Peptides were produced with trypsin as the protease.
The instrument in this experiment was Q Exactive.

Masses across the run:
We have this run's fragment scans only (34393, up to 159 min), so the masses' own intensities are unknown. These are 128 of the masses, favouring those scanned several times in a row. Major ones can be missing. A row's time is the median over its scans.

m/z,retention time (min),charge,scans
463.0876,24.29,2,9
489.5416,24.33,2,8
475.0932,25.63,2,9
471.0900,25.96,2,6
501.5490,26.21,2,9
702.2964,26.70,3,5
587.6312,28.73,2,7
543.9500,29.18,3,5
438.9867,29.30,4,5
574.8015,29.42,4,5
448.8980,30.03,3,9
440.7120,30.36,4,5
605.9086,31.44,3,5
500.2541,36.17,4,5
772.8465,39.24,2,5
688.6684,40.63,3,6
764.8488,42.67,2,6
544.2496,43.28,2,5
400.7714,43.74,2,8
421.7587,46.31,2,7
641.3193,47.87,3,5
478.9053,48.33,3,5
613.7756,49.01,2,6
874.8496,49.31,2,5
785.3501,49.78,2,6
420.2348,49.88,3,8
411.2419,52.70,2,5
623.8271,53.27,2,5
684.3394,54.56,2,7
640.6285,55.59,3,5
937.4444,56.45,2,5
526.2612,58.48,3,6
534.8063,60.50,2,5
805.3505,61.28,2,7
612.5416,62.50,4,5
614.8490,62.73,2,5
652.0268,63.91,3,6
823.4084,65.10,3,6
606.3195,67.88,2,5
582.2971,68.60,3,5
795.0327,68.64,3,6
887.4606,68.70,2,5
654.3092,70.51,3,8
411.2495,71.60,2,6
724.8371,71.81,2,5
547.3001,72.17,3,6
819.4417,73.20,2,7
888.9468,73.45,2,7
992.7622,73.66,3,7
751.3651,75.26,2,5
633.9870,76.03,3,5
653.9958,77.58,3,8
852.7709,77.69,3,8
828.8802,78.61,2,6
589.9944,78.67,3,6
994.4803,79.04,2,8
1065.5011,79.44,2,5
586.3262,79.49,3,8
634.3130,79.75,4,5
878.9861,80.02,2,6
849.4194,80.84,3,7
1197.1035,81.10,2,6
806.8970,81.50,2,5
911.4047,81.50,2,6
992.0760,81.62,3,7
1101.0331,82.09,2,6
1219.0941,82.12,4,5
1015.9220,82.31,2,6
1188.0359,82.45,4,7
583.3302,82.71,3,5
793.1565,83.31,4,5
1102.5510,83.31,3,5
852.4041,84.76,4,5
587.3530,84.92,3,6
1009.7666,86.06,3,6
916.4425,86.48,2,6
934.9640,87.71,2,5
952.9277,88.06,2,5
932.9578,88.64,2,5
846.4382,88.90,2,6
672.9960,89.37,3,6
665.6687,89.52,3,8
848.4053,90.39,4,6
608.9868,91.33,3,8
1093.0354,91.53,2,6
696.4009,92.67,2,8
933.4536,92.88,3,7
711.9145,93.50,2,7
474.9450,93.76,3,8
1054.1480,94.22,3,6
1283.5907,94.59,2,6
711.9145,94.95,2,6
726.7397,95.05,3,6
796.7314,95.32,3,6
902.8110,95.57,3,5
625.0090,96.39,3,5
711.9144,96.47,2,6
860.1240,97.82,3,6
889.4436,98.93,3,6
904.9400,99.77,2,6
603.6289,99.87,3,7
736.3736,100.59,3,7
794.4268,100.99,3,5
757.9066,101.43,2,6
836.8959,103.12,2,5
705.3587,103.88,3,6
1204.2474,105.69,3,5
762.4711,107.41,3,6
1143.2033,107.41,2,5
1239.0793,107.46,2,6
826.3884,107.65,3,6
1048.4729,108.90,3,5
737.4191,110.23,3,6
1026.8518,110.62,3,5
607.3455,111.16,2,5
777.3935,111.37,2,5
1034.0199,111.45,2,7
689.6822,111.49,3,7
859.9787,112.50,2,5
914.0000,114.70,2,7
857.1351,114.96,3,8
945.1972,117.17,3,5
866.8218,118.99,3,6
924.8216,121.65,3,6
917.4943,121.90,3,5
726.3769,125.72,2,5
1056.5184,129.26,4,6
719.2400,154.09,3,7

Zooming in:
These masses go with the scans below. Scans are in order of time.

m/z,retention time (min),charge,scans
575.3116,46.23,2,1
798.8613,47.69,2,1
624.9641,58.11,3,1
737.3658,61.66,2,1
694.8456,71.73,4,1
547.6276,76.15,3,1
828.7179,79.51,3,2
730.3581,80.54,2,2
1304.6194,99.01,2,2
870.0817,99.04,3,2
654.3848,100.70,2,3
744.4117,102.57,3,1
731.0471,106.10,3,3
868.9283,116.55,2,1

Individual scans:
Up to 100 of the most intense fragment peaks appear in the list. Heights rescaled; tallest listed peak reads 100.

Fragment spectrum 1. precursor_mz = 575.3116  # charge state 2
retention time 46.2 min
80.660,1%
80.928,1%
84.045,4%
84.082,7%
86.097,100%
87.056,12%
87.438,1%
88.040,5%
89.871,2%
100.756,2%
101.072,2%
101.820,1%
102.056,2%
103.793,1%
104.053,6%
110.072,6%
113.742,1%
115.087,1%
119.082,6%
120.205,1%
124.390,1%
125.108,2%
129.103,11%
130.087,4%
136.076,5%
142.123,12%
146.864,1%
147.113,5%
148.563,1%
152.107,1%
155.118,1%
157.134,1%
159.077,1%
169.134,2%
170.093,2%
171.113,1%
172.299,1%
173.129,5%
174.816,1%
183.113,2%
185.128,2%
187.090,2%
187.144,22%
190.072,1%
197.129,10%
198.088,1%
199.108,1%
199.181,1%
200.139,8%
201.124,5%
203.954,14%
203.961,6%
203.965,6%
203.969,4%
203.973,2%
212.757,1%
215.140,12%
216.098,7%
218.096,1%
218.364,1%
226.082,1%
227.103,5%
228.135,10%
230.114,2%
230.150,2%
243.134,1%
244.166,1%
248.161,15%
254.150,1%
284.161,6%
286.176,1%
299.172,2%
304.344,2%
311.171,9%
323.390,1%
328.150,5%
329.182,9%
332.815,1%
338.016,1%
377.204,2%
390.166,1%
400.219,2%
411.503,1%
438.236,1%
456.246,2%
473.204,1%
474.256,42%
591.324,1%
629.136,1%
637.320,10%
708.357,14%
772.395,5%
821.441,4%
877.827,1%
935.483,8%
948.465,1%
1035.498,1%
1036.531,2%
Proposed peptides: {"ITNLAYPETK": "near certain"}
Explained peaks:
m/z 86.097: immonium L/I
m/z 474.256: y4
m/z 187.144: a2
m/z 248.161: y2
m/z 708.357: y6
m/z 215.140: b2
m/z 87.056: immonium N
m/z 129.103: y1-H2O
m/z 637.320: y5
m/z 197.129: b2-H2O
m/z 228.135: int. NL
m/z 311.171: b3-H2O
m/z 329.182: b3
m/z 200.139: int. NL-CO
m/z 935.483: y8
m/z 216.098: int. TN
m/z 84.082: immonium K-NH3
m/z 328.150: int. PET
m/z 227.103: int. PE
m/z 147.113: y1
m/z 136.076: immonium Y
m/z 821.441: y7
m/z 130.087: y1-NH3
m/z 84.045: immonium E-H2O
m/z 1036.531: y9
m/z 230.150: y2-H2O
m/z 456.246: y4-H2O
m/z 102.056: immonium E
m/z 299.172: int. NLA
m/z 377.204: y3
m/z 400.219: int. TNLA
m/z 185.128: int. LA
m/z 199.108: int. PE-CO
m/z 390.166: int. YPE
m/z 198.088: int. TN-H2O
m/z 157.134: int. LA-CO

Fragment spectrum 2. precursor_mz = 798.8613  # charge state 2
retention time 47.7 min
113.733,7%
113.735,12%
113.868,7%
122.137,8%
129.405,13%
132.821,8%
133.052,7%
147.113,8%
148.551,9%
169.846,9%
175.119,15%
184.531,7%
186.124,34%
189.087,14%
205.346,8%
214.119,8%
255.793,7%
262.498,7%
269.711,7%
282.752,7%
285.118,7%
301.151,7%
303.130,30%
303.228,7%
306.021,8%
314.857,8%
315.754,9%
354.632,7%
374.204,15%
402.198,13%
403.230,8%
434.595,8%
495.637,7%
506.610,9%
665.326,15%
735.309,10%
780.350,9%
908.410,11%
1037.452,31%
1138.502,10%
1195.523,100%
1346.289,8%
Proposed peptides: {"TSNVGTEQDFDVER": "near certain"}
Explained peaks:
m/z 1195.523: y10
m/z 186.124: int. NV-CO
m/z 1037.452: y8
m/z 303.130: b3
m/z 665.326: y5
m/z 175.119: y1
m/z 374.204: a4
m/z 189.087: b2
m/z 402.198: b4
m/z 908.410: y7
m/z 1138.502: y9
m/z 780.350: y6
m/z 403.230: y3
m/z 214.119: int. NV
m/z 301.151: int. SNV
m/z 285.118: b3-H2O

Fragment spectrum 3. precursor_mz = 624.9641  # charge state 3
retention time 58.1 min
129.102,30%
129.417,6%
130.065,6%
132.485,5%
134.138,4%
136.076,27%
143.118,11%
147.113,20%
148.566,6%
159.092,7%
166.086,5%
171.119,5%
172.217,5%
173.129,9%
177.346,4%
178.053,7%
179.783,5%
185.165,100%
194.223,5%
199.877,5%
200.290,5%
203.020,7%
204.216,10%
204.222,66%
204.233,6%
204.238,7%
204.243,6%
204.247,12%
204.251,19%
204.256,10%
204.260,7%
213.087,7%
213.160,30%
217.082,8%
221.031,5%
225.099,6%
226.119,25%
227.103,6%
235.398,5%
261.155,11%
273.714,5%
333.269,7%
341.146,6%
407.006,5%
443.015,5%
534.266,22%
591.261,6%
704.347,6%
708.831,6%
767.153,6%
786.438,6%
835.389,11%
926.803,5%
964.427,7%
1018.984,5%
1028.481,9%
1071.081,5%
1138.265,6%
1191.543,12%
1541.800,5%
Proposed peptides: {"LVEDPQYDEHISWNK": "near certain"}
Explained peaks:
m/z 185.165: a2
m/z 129.102: y1-H2O
m/z 213.160: b2
m/z 136.076: immonium Y
m/z 534.266: y4
m/z 147.113: y1
m/z 1191.543: y9
m/z 261.155: y2
m/z 1028.481: y8
m/z 159.092: immonium W
m/z 708.831: y11++
m/z 341.146: int. DPQ

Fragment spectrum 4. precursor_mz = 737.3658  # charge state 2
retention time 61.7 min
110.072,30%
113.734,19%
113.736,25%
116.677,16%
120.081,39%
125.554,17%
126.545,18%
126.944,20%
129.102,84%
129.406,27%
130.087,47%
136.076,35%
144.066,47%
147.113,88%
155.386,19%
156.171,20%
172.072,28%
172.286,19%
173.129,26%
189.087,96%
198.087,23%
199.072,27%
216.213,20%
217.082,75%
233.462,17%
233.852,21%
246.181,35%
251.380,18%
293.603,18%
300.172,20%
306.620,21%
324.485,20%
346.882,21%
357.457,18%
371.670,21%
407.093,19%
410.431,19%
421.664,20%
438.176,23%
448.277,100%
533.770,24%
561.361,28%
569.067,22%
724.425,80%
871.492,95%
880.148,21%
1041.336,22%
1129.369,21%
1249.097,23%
Proposed peptides: {"DTNGSQFYITTVK": "near certain"}
Explained peaks:
m/z 448.277: y4
m/z 189.087: a2
m/z 871.492: y7
m/z 147.113: y1
m/z 129.102: y1-H2O
m/z 724.425: y6
m/z 217.082: b2
m/z 130.087: y1-NH3
m/z 120.081: immonium F
m/z 136.076: immonium Y
m/z 246.181: y2
m/z 172.072: int. NG
m/z 561.361: y5
m/z 199.072: b2-H2O

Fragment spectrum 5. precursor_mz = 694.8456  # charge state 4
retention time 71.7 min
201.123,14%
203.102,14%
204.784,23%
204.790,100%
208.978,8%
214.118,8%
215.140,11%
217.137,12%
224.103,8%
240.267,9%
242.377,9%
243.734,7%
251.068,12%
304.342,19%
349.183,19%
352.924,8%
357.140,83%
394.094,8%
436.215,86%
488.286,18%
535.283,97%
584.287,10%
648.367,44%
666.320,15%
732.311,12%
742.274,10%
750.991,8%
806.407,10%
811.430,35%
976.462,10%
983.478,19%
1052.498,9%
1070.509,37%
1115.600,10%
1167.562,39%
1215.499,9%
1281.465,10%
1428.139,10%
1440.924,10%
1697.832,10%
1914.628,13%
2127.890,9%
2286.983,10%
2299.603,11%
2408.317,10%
Proposed peptides: {"TLTGHDHNVSSVTFLPSGDYLVSSSR": "very likely"}
Explained peaks:
m/z 535.283: y5
m/z 436.215: y4
m/z 357.140: int. PSGD
m/z 648.367: y6
m/z 1167.562: y11
m/z 1070.509: y10
m/z 811.430: y7
m/z 349.183: y3
m/z 983.478: y9
m/z 666.320: b13-H2O++
m/z 201.123: int. VT
m/z 215.140: b2
m/z 1697.832: y16-NH3
m/z 584.287: y11++
m/z 1052.498: y10-H2O
m/z 214.118: int. NV

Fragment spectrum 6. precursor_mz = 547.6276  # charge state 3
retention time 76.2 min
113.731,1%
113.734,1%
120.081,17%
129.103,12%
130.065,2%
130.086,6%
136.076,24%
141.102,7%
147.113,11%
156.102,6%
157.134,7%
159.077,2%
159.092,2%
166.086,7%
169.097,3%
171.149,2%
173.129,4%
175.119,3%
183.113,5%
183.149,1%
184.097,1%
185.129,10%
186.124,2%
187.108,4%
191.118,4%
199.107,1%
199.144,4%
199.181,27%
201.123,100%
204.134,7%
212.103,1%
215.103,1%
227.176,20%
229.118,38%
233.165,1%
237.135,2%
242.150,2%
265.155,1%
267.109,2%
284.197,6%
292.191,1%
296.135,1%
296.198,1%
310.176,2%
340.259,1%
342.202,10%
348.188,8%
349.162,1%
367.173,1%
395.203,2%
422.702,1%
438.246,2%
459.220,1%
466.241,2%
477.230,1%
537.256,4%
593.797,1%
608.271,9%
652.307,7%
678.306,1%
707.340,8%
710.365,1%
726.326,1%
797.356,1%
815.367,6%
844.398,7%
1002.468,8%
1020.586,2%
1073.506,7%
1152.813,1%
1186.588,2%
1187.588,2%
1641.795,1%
Proposed peptides: {"DILLLAGTHVMEGSGK": "near certain"}
Explained peaks:
m/z 201.123: a2
m/z 229.118: b2
m/z 199.181: int. IL-CO
m/z 227.176: int. IL
m/z 129.103: y1-H2O
m/z 147.113: y1
m/z 342.202: b3
m/z 185.129: int. LA
m/z 608.271: y6
m/z 1002.468: y10
m/z 707.340: y7
m/z 348.188: y4
m/z 204.134: y2
m/z 166.086: y4-NH3++
m/z 1073.506: y11
m/z 844.398: y8
m/z 157.134: int. LA-CO
m/z 130.086: y1-NH3
m/z 187.108: y2-NH3
m/z 537.256: y11++
m/z 186.124: y2-H2O
m/z 1187.588: y12 M+1
m/z 1186.588: y12
m/z 159.077: int. GT
m/z 237.135: int. HV
m/z 395.203: int. GTHV
m/z 242.150: int. LAG
m/z 477.230: y5
m/z 340.259: int. ILL
m/z 367.173: int. AGTH
m/z 459.220: y5-H2O
m/z 422.702: y8++
m/z 296.135: int. GTH
m/z 593.797: y12++
m/z 710.365: b14-H2O++

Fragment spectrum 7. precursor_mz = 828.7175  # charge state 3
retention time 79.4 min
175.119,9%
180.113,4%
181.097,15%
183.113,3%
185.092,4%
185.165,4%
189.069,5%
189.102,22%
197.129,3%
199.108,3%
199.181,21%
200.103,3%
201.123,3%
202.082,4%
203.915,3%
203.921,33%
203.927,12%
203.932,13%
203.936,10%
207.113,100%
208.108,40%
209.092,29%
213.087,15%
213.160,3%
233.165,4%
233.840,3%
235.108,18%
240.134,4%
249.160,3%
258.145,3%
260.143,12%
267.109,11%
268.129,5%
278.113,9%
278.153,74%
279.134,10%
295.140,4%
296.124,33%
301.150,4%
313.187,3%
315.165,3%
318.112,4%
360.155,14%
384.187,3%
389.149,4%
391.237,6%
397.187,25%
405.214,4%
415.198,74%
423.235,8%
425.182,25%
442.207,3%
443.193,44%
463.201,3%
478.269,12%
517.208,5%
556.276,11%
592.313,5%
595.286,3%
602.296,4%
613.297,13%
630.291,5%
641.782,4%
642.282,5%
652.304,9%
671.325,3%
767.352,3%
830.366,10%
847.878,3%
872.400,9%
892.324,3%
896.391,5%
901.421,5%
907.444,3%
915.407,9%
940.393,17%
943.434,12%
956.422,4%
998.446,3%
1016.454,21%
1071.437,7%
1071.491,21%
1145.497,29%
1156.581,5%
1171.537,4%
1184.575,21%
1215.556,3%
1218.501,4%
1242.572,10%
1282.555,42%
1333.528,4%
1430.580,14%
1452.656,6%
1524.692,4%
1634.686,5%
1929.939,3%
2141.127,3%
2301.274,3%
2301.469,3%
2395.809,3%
Proposed peptides: {"QPSFLGMEAAGIHETC(+57.02)YNSIMK": "very likely"}
Explained peaks:
m/z 278.153: y2
m/z 443.193: b4-NH3
m/z 1282.555: y10
m/z 208.108: b2-H2O
m/z 296.124: b3-NH3
m/z 209.092: b2-NH3
m/z 1145.497: y9
m/z 1071.491: b11-H2O
m/z 1016.454: y8
m/z 1184.575: b12-H2O
m/z 613.297: b6-NH3
m/z 478.269: y4
m/z 943.434: b9-H2O
m/z 260.143: y2-H2O
m/z 556.276: b5-NH3
m/z 1242.572: parent++
m/z 915.407: y7
m/z 872.400: b8-H2O
m/z 1452.656: y12
m/z 391.237: y3
m/z 592.313: y5
m/z 642.282: y10++ M+1
m/z 389.149: int. GMEA
m/z 295.140: b3-H2O
m/z 956.422: y17++
m/z 405.214: int. SFLG
m/z 318.112: int. GME
m/z 641.782: y10++
m/z 313.187: int. AAGI
m/z 315.165: int. NSI
m/z 998.446: y8-H2O
m/z 200.103: int. AAG
m/z 442.207: b4-H2O

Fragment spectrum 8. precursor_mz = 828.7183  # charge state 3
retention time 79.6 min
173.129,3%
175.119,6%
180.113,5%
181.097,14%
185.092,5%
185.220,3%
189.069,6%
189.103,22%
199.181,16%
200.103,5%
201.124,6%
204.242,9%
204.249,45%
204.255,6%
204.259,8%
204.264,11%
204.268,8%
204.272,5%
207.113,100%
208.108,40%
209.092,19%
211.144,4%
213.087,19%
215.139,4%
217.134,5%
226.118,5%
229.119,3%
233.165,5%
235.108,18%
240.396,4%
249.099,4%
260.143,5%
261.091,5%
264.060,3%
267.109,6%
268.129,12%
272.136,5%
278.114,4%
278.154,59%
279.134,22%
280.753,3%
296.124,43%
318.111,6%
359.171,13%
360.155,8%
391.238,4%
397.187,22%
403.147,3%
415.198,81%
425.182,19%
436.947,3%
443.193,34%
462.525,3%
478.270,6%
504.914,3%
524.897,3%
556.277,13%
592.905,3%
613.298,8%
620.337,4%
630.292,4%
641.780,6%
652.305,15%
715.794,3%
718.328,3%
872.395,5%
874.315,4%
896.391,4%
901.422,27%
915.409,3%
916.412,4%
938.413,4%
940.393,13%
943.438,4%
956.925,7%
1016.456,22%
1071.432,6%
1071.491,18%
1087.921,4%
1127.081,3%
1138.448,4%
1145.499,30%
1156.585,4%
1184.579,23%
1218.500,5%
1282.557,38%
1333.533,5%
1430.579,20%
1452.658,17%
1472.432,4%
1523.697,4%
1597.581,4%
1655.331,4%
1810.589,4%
The same precursor as scan 7 and at about the same time. Shared peaks include that scan's y3, y4, y7, y8, y9, y10, y10++ and y12.
Proposed peptides: {"QPSFLGMEAAGIHETC(+57.02)YNSIMK": "very likely"}
Explained peaks:
m/z 278.154: y2
m/z 296.124: b3-NH3
m/z 208.108: b2-H2O
m/z 1282.557: y10
m/z 443.193: b4-NH3
m/z 1145.499: y9
m/z 1184.579: b12-H2O
m/z 1016.456: y8
m/z 209.092: b2-NH3
m/z 1071.491: b11-H2O
m/z 1452.658: y12
m/z 556.277: b5-NH3
m/z 613.298: b6-NH3
m/z 478.270: y4
m/z 318.111: int. GME
m/z 641.780: y10++
m/z 226.118: b2
m/z 872.395: b8-H2O
m/z 200.103: int. AAG
m/z 260.143: y2-H2O
m/z 943.438: b9-H2O
m/z 391.238: y3
m/z 1523.697: y13
m/z 916.412: y7 M+1
m/z 938.413: b17-NH3++
m/z 718.328: y12-NH3++
m/z 915.409: y7

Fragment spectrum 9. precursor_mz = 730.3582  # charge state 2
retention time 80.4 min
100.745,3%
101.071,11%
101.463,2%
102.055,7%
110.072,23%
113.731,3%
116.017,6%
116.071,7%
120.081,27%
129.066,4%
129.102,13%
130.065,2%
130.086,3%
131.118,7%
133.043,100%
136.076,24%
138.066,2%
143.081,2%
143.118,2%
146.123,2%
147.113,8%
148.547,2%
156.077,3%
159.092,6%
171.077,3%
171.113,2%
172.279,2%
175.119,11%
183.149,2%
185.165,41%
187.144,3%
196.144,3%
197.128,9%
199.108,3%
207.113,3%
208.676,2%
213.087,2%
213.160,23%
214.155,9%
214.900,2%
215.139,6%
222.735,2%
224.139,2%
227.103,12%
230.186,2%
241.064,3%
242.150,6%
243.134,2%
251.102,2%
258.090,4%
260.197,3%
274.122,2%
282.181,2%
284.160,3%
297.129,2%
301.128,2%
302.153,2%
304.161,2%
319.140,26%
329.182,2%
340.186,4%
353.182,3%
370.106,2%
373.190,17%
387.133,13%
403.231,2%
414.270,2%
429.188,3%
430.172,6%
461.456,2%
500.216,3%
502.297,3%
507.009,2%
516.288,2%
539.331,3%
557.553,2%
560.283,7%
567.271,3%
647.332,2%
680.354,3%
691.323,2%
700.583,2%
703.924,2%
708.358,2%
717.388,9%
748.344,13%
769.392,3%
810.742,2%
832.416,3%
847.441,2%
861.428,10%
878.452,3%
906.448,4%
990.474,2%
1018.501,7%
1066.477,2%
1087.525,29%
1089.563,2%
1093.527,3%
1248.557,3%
Proposed peptides: {"VLC(+57.02)PELGMLQHY": "near certain"}
Explained peaks:
m/z 133.043: immonium C(cam)
m/z 185.165: a2
m/z 1087.525: y9
m/z 319.140: y2
m/z 136.076: immonium Y
m/z 110.072: immonium H
m/z 213.160: b2
m/z 373.190: b3
m/z 748.344: y6
m/z 387.133: int. C(+57.02)PE
m/z 101.071: immonium Q
m/z 861.428: y7
m/z 102.055: immonium E
m/z 560.283: y4
m/z 430.172: y3-NH3
m/z 340.186: int. PEL
m/z 500.216: int. LC(+57.02)PE
m/z 429.188: y3-H2O
m/z 769.392: b7
m/z 990.474: y8
m/z 691.323: y5
m/z 301.128: y2-H2O
m/z 302.153: int. LGM

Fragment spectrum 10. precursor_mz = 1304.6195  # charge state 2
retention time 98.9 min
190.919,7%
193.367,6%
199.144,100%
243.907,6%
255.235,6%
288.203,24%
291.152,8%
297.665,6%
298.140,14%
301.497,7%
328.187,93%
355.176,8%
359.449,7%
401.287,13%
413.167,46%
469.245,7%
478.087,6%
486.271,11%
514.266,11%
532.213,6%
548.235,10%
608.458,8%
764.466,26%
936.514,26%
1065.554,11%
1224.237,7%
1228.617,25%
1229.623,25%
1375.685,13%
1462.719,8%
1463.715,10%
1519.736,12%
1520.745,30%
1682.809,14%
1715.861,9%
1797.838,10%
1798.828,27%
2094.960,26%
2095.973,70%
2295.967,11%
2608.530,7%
Proposed peptides: {"VVEWPAEDYGSFYEGDSYIILR": "near certain"}
Explained peaks:
m/z 199.144: b2
m/z 328.187: b3
m/z 413.167: int. PAED
m/z 2094.960: y18
m/z 764.466: y6
m/z 936.514: y8
m/z 1229.623: y10 M+1
m/z 1228.617: y10
m/z 288.203: y2
m/z 298.140: int. PAE
m/z 1682.809: y14
m/z 1375.685: y11
m/z 401.287: y3
m/z 1519.736: y13
m/z 514.266: b4
m/z 486.271: a4
m/z 1065.554: y9
m/z 1797.838: y15
m/z 1463.715: y12 M+1
m/z 1462.719: y12
m/z 355.176: int. WPA

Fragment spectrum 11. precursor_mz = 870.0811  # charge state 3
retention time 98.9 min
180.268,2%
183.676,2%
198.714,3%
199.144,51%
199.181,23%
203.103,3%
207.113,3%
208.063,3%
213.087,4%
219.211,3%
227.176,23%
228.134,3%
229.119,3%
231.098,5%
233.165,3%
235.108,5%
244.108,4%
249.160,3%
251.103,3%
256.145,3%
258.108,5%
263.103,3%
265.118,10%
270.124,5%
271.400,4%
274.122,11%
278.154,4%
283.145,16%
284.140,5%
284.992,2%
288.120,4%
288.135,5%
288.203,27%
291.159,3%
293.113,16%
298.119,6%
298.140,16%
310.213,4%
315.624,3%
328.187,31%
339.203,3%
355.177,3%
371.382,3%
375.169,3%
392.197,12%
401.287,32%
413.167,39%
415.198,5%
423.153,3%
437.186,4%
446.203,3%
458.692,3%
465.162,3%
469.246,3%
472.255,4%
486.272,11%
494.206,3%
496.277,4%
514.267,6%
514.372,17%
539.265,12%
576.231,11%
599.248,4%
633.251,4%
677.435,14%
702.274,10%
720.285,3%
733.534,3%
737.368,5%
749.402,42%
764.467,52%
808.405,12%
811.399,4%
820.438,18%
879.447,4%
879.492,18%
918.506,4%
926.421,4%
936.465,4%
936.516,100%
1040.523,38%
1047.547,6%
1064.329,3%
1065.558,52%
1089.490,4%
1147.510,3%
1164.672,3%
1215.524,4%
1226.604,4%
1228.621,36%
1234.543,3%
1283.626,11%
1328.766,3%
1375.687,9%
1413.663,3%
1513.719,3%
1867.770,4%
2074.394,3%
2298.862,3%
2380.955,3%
Same neutral mass as scan 10, in a different charge state and at about the same time. The peaks in common include scan 10's b4, y2, y3, y6, y8, y9, y10 and y11.
Proposed peptides: {"VVEWPAEDYGSFYEGDSYIILR": "near certain"}
Explained peaks:
m/z 936.516: y8
m/z 764.467: y6
m/z 1065.558: y9
m/z 199.144: b2
m/z 413.167: int. PAED
m/z 1228.621: y10
m/z 401.287: y3
m/z 328.187: b3
m/z 288.203: y2
m/z 199.181: int. II-CO
m/z 227.176: int. II
m/z 879.492: y7
m/z 514.372: y4
m/z 298.140: int. PAE
m/z 293.113: int. YE
m/z 677.435: y5
m/z 576.231: int. PAEDY
m/z 486.272: a4
m/z 265.118: int. YE-CO
m/z 1375.687: y11
m/z 1047.547: y9-H2O
m/z 514.267: b4
m/z 415.198: int. VEW
m/z 284.140: int. WP
m/z 235.108: int. SF
m/z 633.251: int. PAEDYG
m/z 1089.490: b9
m/z 918.506: y8-H2O
m/z 1215.524: b11-H2O
m/z 811.399: b7
m/z 926.421: b8
m/z 465.162: int. EDYG
m/z 355.177: int. WPA
m/z 251.103: int. SY
m/z 207.113: int. SF-CO
m/z 256.145: int. WP-CO
m/z 423.153: int. DYGS
m/z 229.119: int. VE

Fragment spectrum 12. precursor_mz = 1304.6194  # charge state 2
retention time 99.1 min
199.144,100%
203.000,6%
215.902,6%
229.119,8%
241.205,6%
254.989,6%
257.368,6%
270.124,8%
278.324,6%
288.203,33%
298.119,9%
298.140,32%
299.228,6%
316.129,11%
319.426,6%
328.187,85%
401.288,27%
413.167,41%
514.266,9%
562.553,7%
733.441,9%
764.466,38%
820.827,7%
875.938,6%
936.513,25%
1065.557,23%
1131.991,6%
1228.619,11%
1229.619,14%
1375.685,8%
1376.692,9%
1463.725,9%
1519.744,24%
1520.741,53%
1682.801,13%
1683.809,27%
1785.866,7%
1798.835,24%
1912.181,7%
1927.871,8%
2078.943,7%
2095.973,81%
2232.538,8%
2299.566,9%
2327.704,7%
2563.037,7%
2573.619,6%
The same precursor as scan 10 and at about the same time. Recurring here: that scan's y3, y6, y8, y9, y10, y11, y13 and y14.
Proposed peptides: {"VVEWPAEDYGSFYEGDSYIILR": "near certain"}
Explained peaks:
m/z 199.144: b2
m/z 328.187: b3
m/z 413.167: int. PAED
m/z 764.466: y6
m/z 288.203: y2
m/z 298.140: int. PAE
m/z 401.288: y3
m/z 936.513: y8
m/z 1519.744: y13
m/z 1065.557: y9
m/z 1229.619: y10 M+1
m/z 1682.801: y14
m/z 1228.619: y10
m/z 316.129: int. EW
m/z 298.119: int. EW-H2O
m/z 514.266: b4
m/z 1376.692: y11 M+1
m/z 1375.685: y11
m/z 229.119: int. VE

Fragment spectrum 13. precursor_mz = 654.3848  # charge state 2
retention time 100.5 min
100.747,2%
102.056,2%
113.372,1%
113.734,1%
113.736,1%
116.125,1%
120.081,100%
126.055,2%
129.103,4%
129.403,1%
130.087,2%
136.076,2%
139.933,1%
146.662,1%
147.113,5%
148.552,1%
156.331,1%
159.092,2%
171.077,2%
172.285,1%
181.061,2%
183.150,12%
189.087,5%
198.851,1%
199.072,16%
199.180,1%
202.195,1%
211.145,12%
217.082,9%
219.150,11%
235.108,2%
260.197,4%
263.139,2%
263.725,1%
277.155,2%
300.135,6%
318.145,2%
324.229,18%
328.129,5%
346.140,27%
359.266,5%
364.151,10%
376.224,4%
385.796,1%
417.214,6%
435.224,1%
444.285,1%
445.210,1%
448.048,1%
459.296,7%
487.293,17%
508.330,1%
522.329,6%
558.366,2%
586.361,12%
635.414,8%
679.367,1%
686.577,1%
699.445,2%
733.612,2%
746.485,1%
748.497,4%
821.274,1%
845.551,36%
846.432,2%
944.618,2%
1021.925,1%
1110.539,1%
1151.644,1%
Proposed peptides: {"ESFVPILYVLK": "near certain"}
Explained peaks:
m/z 120.081: immonium F
m/z 845.551: y7
m/z 346.140: b3-H2O
m/z 324.229: int. PIL
m/z 487.293: int. PILY
m/z 199.072: b2-H2O
m/z 586.361: int. PILYV
m/z 183.150: int. PI-CO
m/z 211.145: int. PI
m/z 364.151: b3
m/z 217.082: b2
m/z 635.414: y5
m/z 522.329: y4
m/z 359.266: y3
m/z 147.113: y1
m/z 189.087: a2
m/z 260.197: y2
m/z 376.224: int. LYV
m/z 748.497: y6
m/z 129.103: y1-H2O
m/z 699.445: int. PILYVL
m/z 136.076: immonium Y
m/z 944.618: y8
m/z 235.108: int. SF
m/z 263.139: int. YV
m/z 102.056: a1
m/z 130.087: y1-NH3
m/z 277.155: int. LY
m/z 445.210: b4-H2O

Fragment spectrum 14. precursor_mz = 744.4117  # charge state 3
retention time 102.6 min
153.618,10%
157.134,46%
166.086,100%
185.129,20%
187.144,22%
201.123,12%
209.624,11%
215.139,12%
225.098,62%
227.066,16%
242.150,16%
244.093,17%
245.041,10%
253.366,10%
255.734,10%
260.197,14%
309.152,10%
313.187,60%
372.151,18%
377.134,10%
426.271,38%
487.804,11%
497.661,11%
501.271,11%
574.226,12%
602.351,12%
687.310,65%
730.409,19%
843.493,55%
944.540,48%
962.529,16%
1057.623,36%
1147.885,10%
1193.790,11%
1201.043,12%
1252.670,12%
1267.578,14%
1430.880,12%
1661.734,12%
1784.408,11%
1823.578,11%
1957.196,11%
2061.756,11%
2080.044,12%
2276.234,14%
Proposed peptides: {"AIQLLYEDEVITLQDQVLK": "near certain"}
Explained peaks:
m/z 313.187: b3
m/z 843.493: y7
m/z 944.540: y8
m/z 157.134: a2
m/z 426.271: b4
m/z 1057.623: y9
m/z 185.129: b2
m/z 730.409: y6
m/z 372.151: int. QDQ
m/z 260.197: y2
m/z 602.351: y5

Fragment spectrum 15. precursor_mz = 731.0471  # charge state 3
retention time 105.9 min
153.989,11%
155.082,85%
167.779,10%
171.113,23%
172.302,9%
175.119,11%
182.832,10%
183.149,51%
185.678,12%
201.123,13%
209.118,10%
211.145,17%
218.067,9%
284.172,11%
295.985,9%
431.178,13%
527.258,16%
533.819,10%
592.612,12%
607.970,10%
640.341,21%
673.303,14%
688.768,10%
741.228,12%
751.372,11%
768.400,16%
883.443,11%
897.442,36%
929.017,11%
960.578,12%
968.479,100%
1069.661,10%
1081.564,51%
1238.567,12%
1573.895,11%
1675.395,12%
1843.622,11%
Proposed peptides: {"GLGPISDDLEIIAEQLNEHK": "very likely"}
Explained peaks:
m/z 968.479: y8
m/z 1081.564: y9
m/z 897.442: y7
m/z 171.113: b2
m/z 768.400: y6
m/z 527.258: y4
m/z 431.178: int. ISDD
m/z 284.172: y2
m/z 751.372: y6-NH3

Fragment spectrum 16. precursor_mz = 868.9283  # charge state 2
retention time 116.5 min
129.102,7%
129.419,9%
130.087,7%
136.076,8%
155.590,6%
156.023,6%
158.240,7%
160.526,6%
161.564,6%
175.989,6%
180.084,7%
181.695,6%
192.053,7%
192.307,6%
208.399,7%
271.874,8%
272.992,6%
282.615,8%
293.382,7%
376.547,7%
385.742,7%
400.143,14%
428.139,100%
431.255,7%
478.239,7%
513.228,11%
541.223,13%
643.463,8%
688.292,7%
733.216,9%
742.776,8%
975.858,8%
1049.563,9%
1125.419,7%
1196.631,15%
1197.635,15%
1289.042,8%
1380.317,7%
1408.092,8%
Proposed peptides: {"C(+39.99)FHIFYQVLNGLDK": "toss-up"}
Explained peaks:
m/z 428.139: b3
m/z 1197.635: y10 M+1
m/z 1196.631: y10
m/z 400.143: a3
m/z 541.223: b4
m/z 513.228: a4
m/z 1049.563: y9
m/z 136.076: immonium Y
m/z 129.102: y1-H2O
m/z 688.292: b5
m/z 130.087: y1-NH3

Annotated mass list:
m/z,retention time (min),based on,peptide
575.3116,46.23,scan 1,ITNLAYPETK
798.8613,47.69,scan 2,TSNVGTEQDFDVER
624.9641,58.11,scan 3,LVEDPQYDEHISWNK
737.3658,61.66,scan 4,DTNGSQFYITTVK
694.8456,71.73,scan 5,TLTGHDHNVSSVTFLPSGDYLVSSSR
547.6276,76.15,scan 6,DILLLAGTHVMEGSGK
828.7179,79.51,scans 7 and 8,QPSFLGMEAAGIHETC(+57.02)YNSIMK
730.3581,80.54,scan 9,VLC(+57.02)PELGMLQHY
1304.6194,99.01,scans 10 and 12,VVEWPAEDYGSFYEGDSYIILR
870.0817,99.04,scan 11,VVEWPAEDYGSFYEGDSYIILR
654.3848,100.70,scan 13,ESFVPILYVLK
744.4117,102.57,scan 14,AIQLLYEDEVITLQDQVLK
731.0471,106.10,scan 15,GLGPISDDLEIIAEQLNEHK
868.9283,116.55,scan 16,C(+39.99)FHIFYQVLNGLDK (only a guess)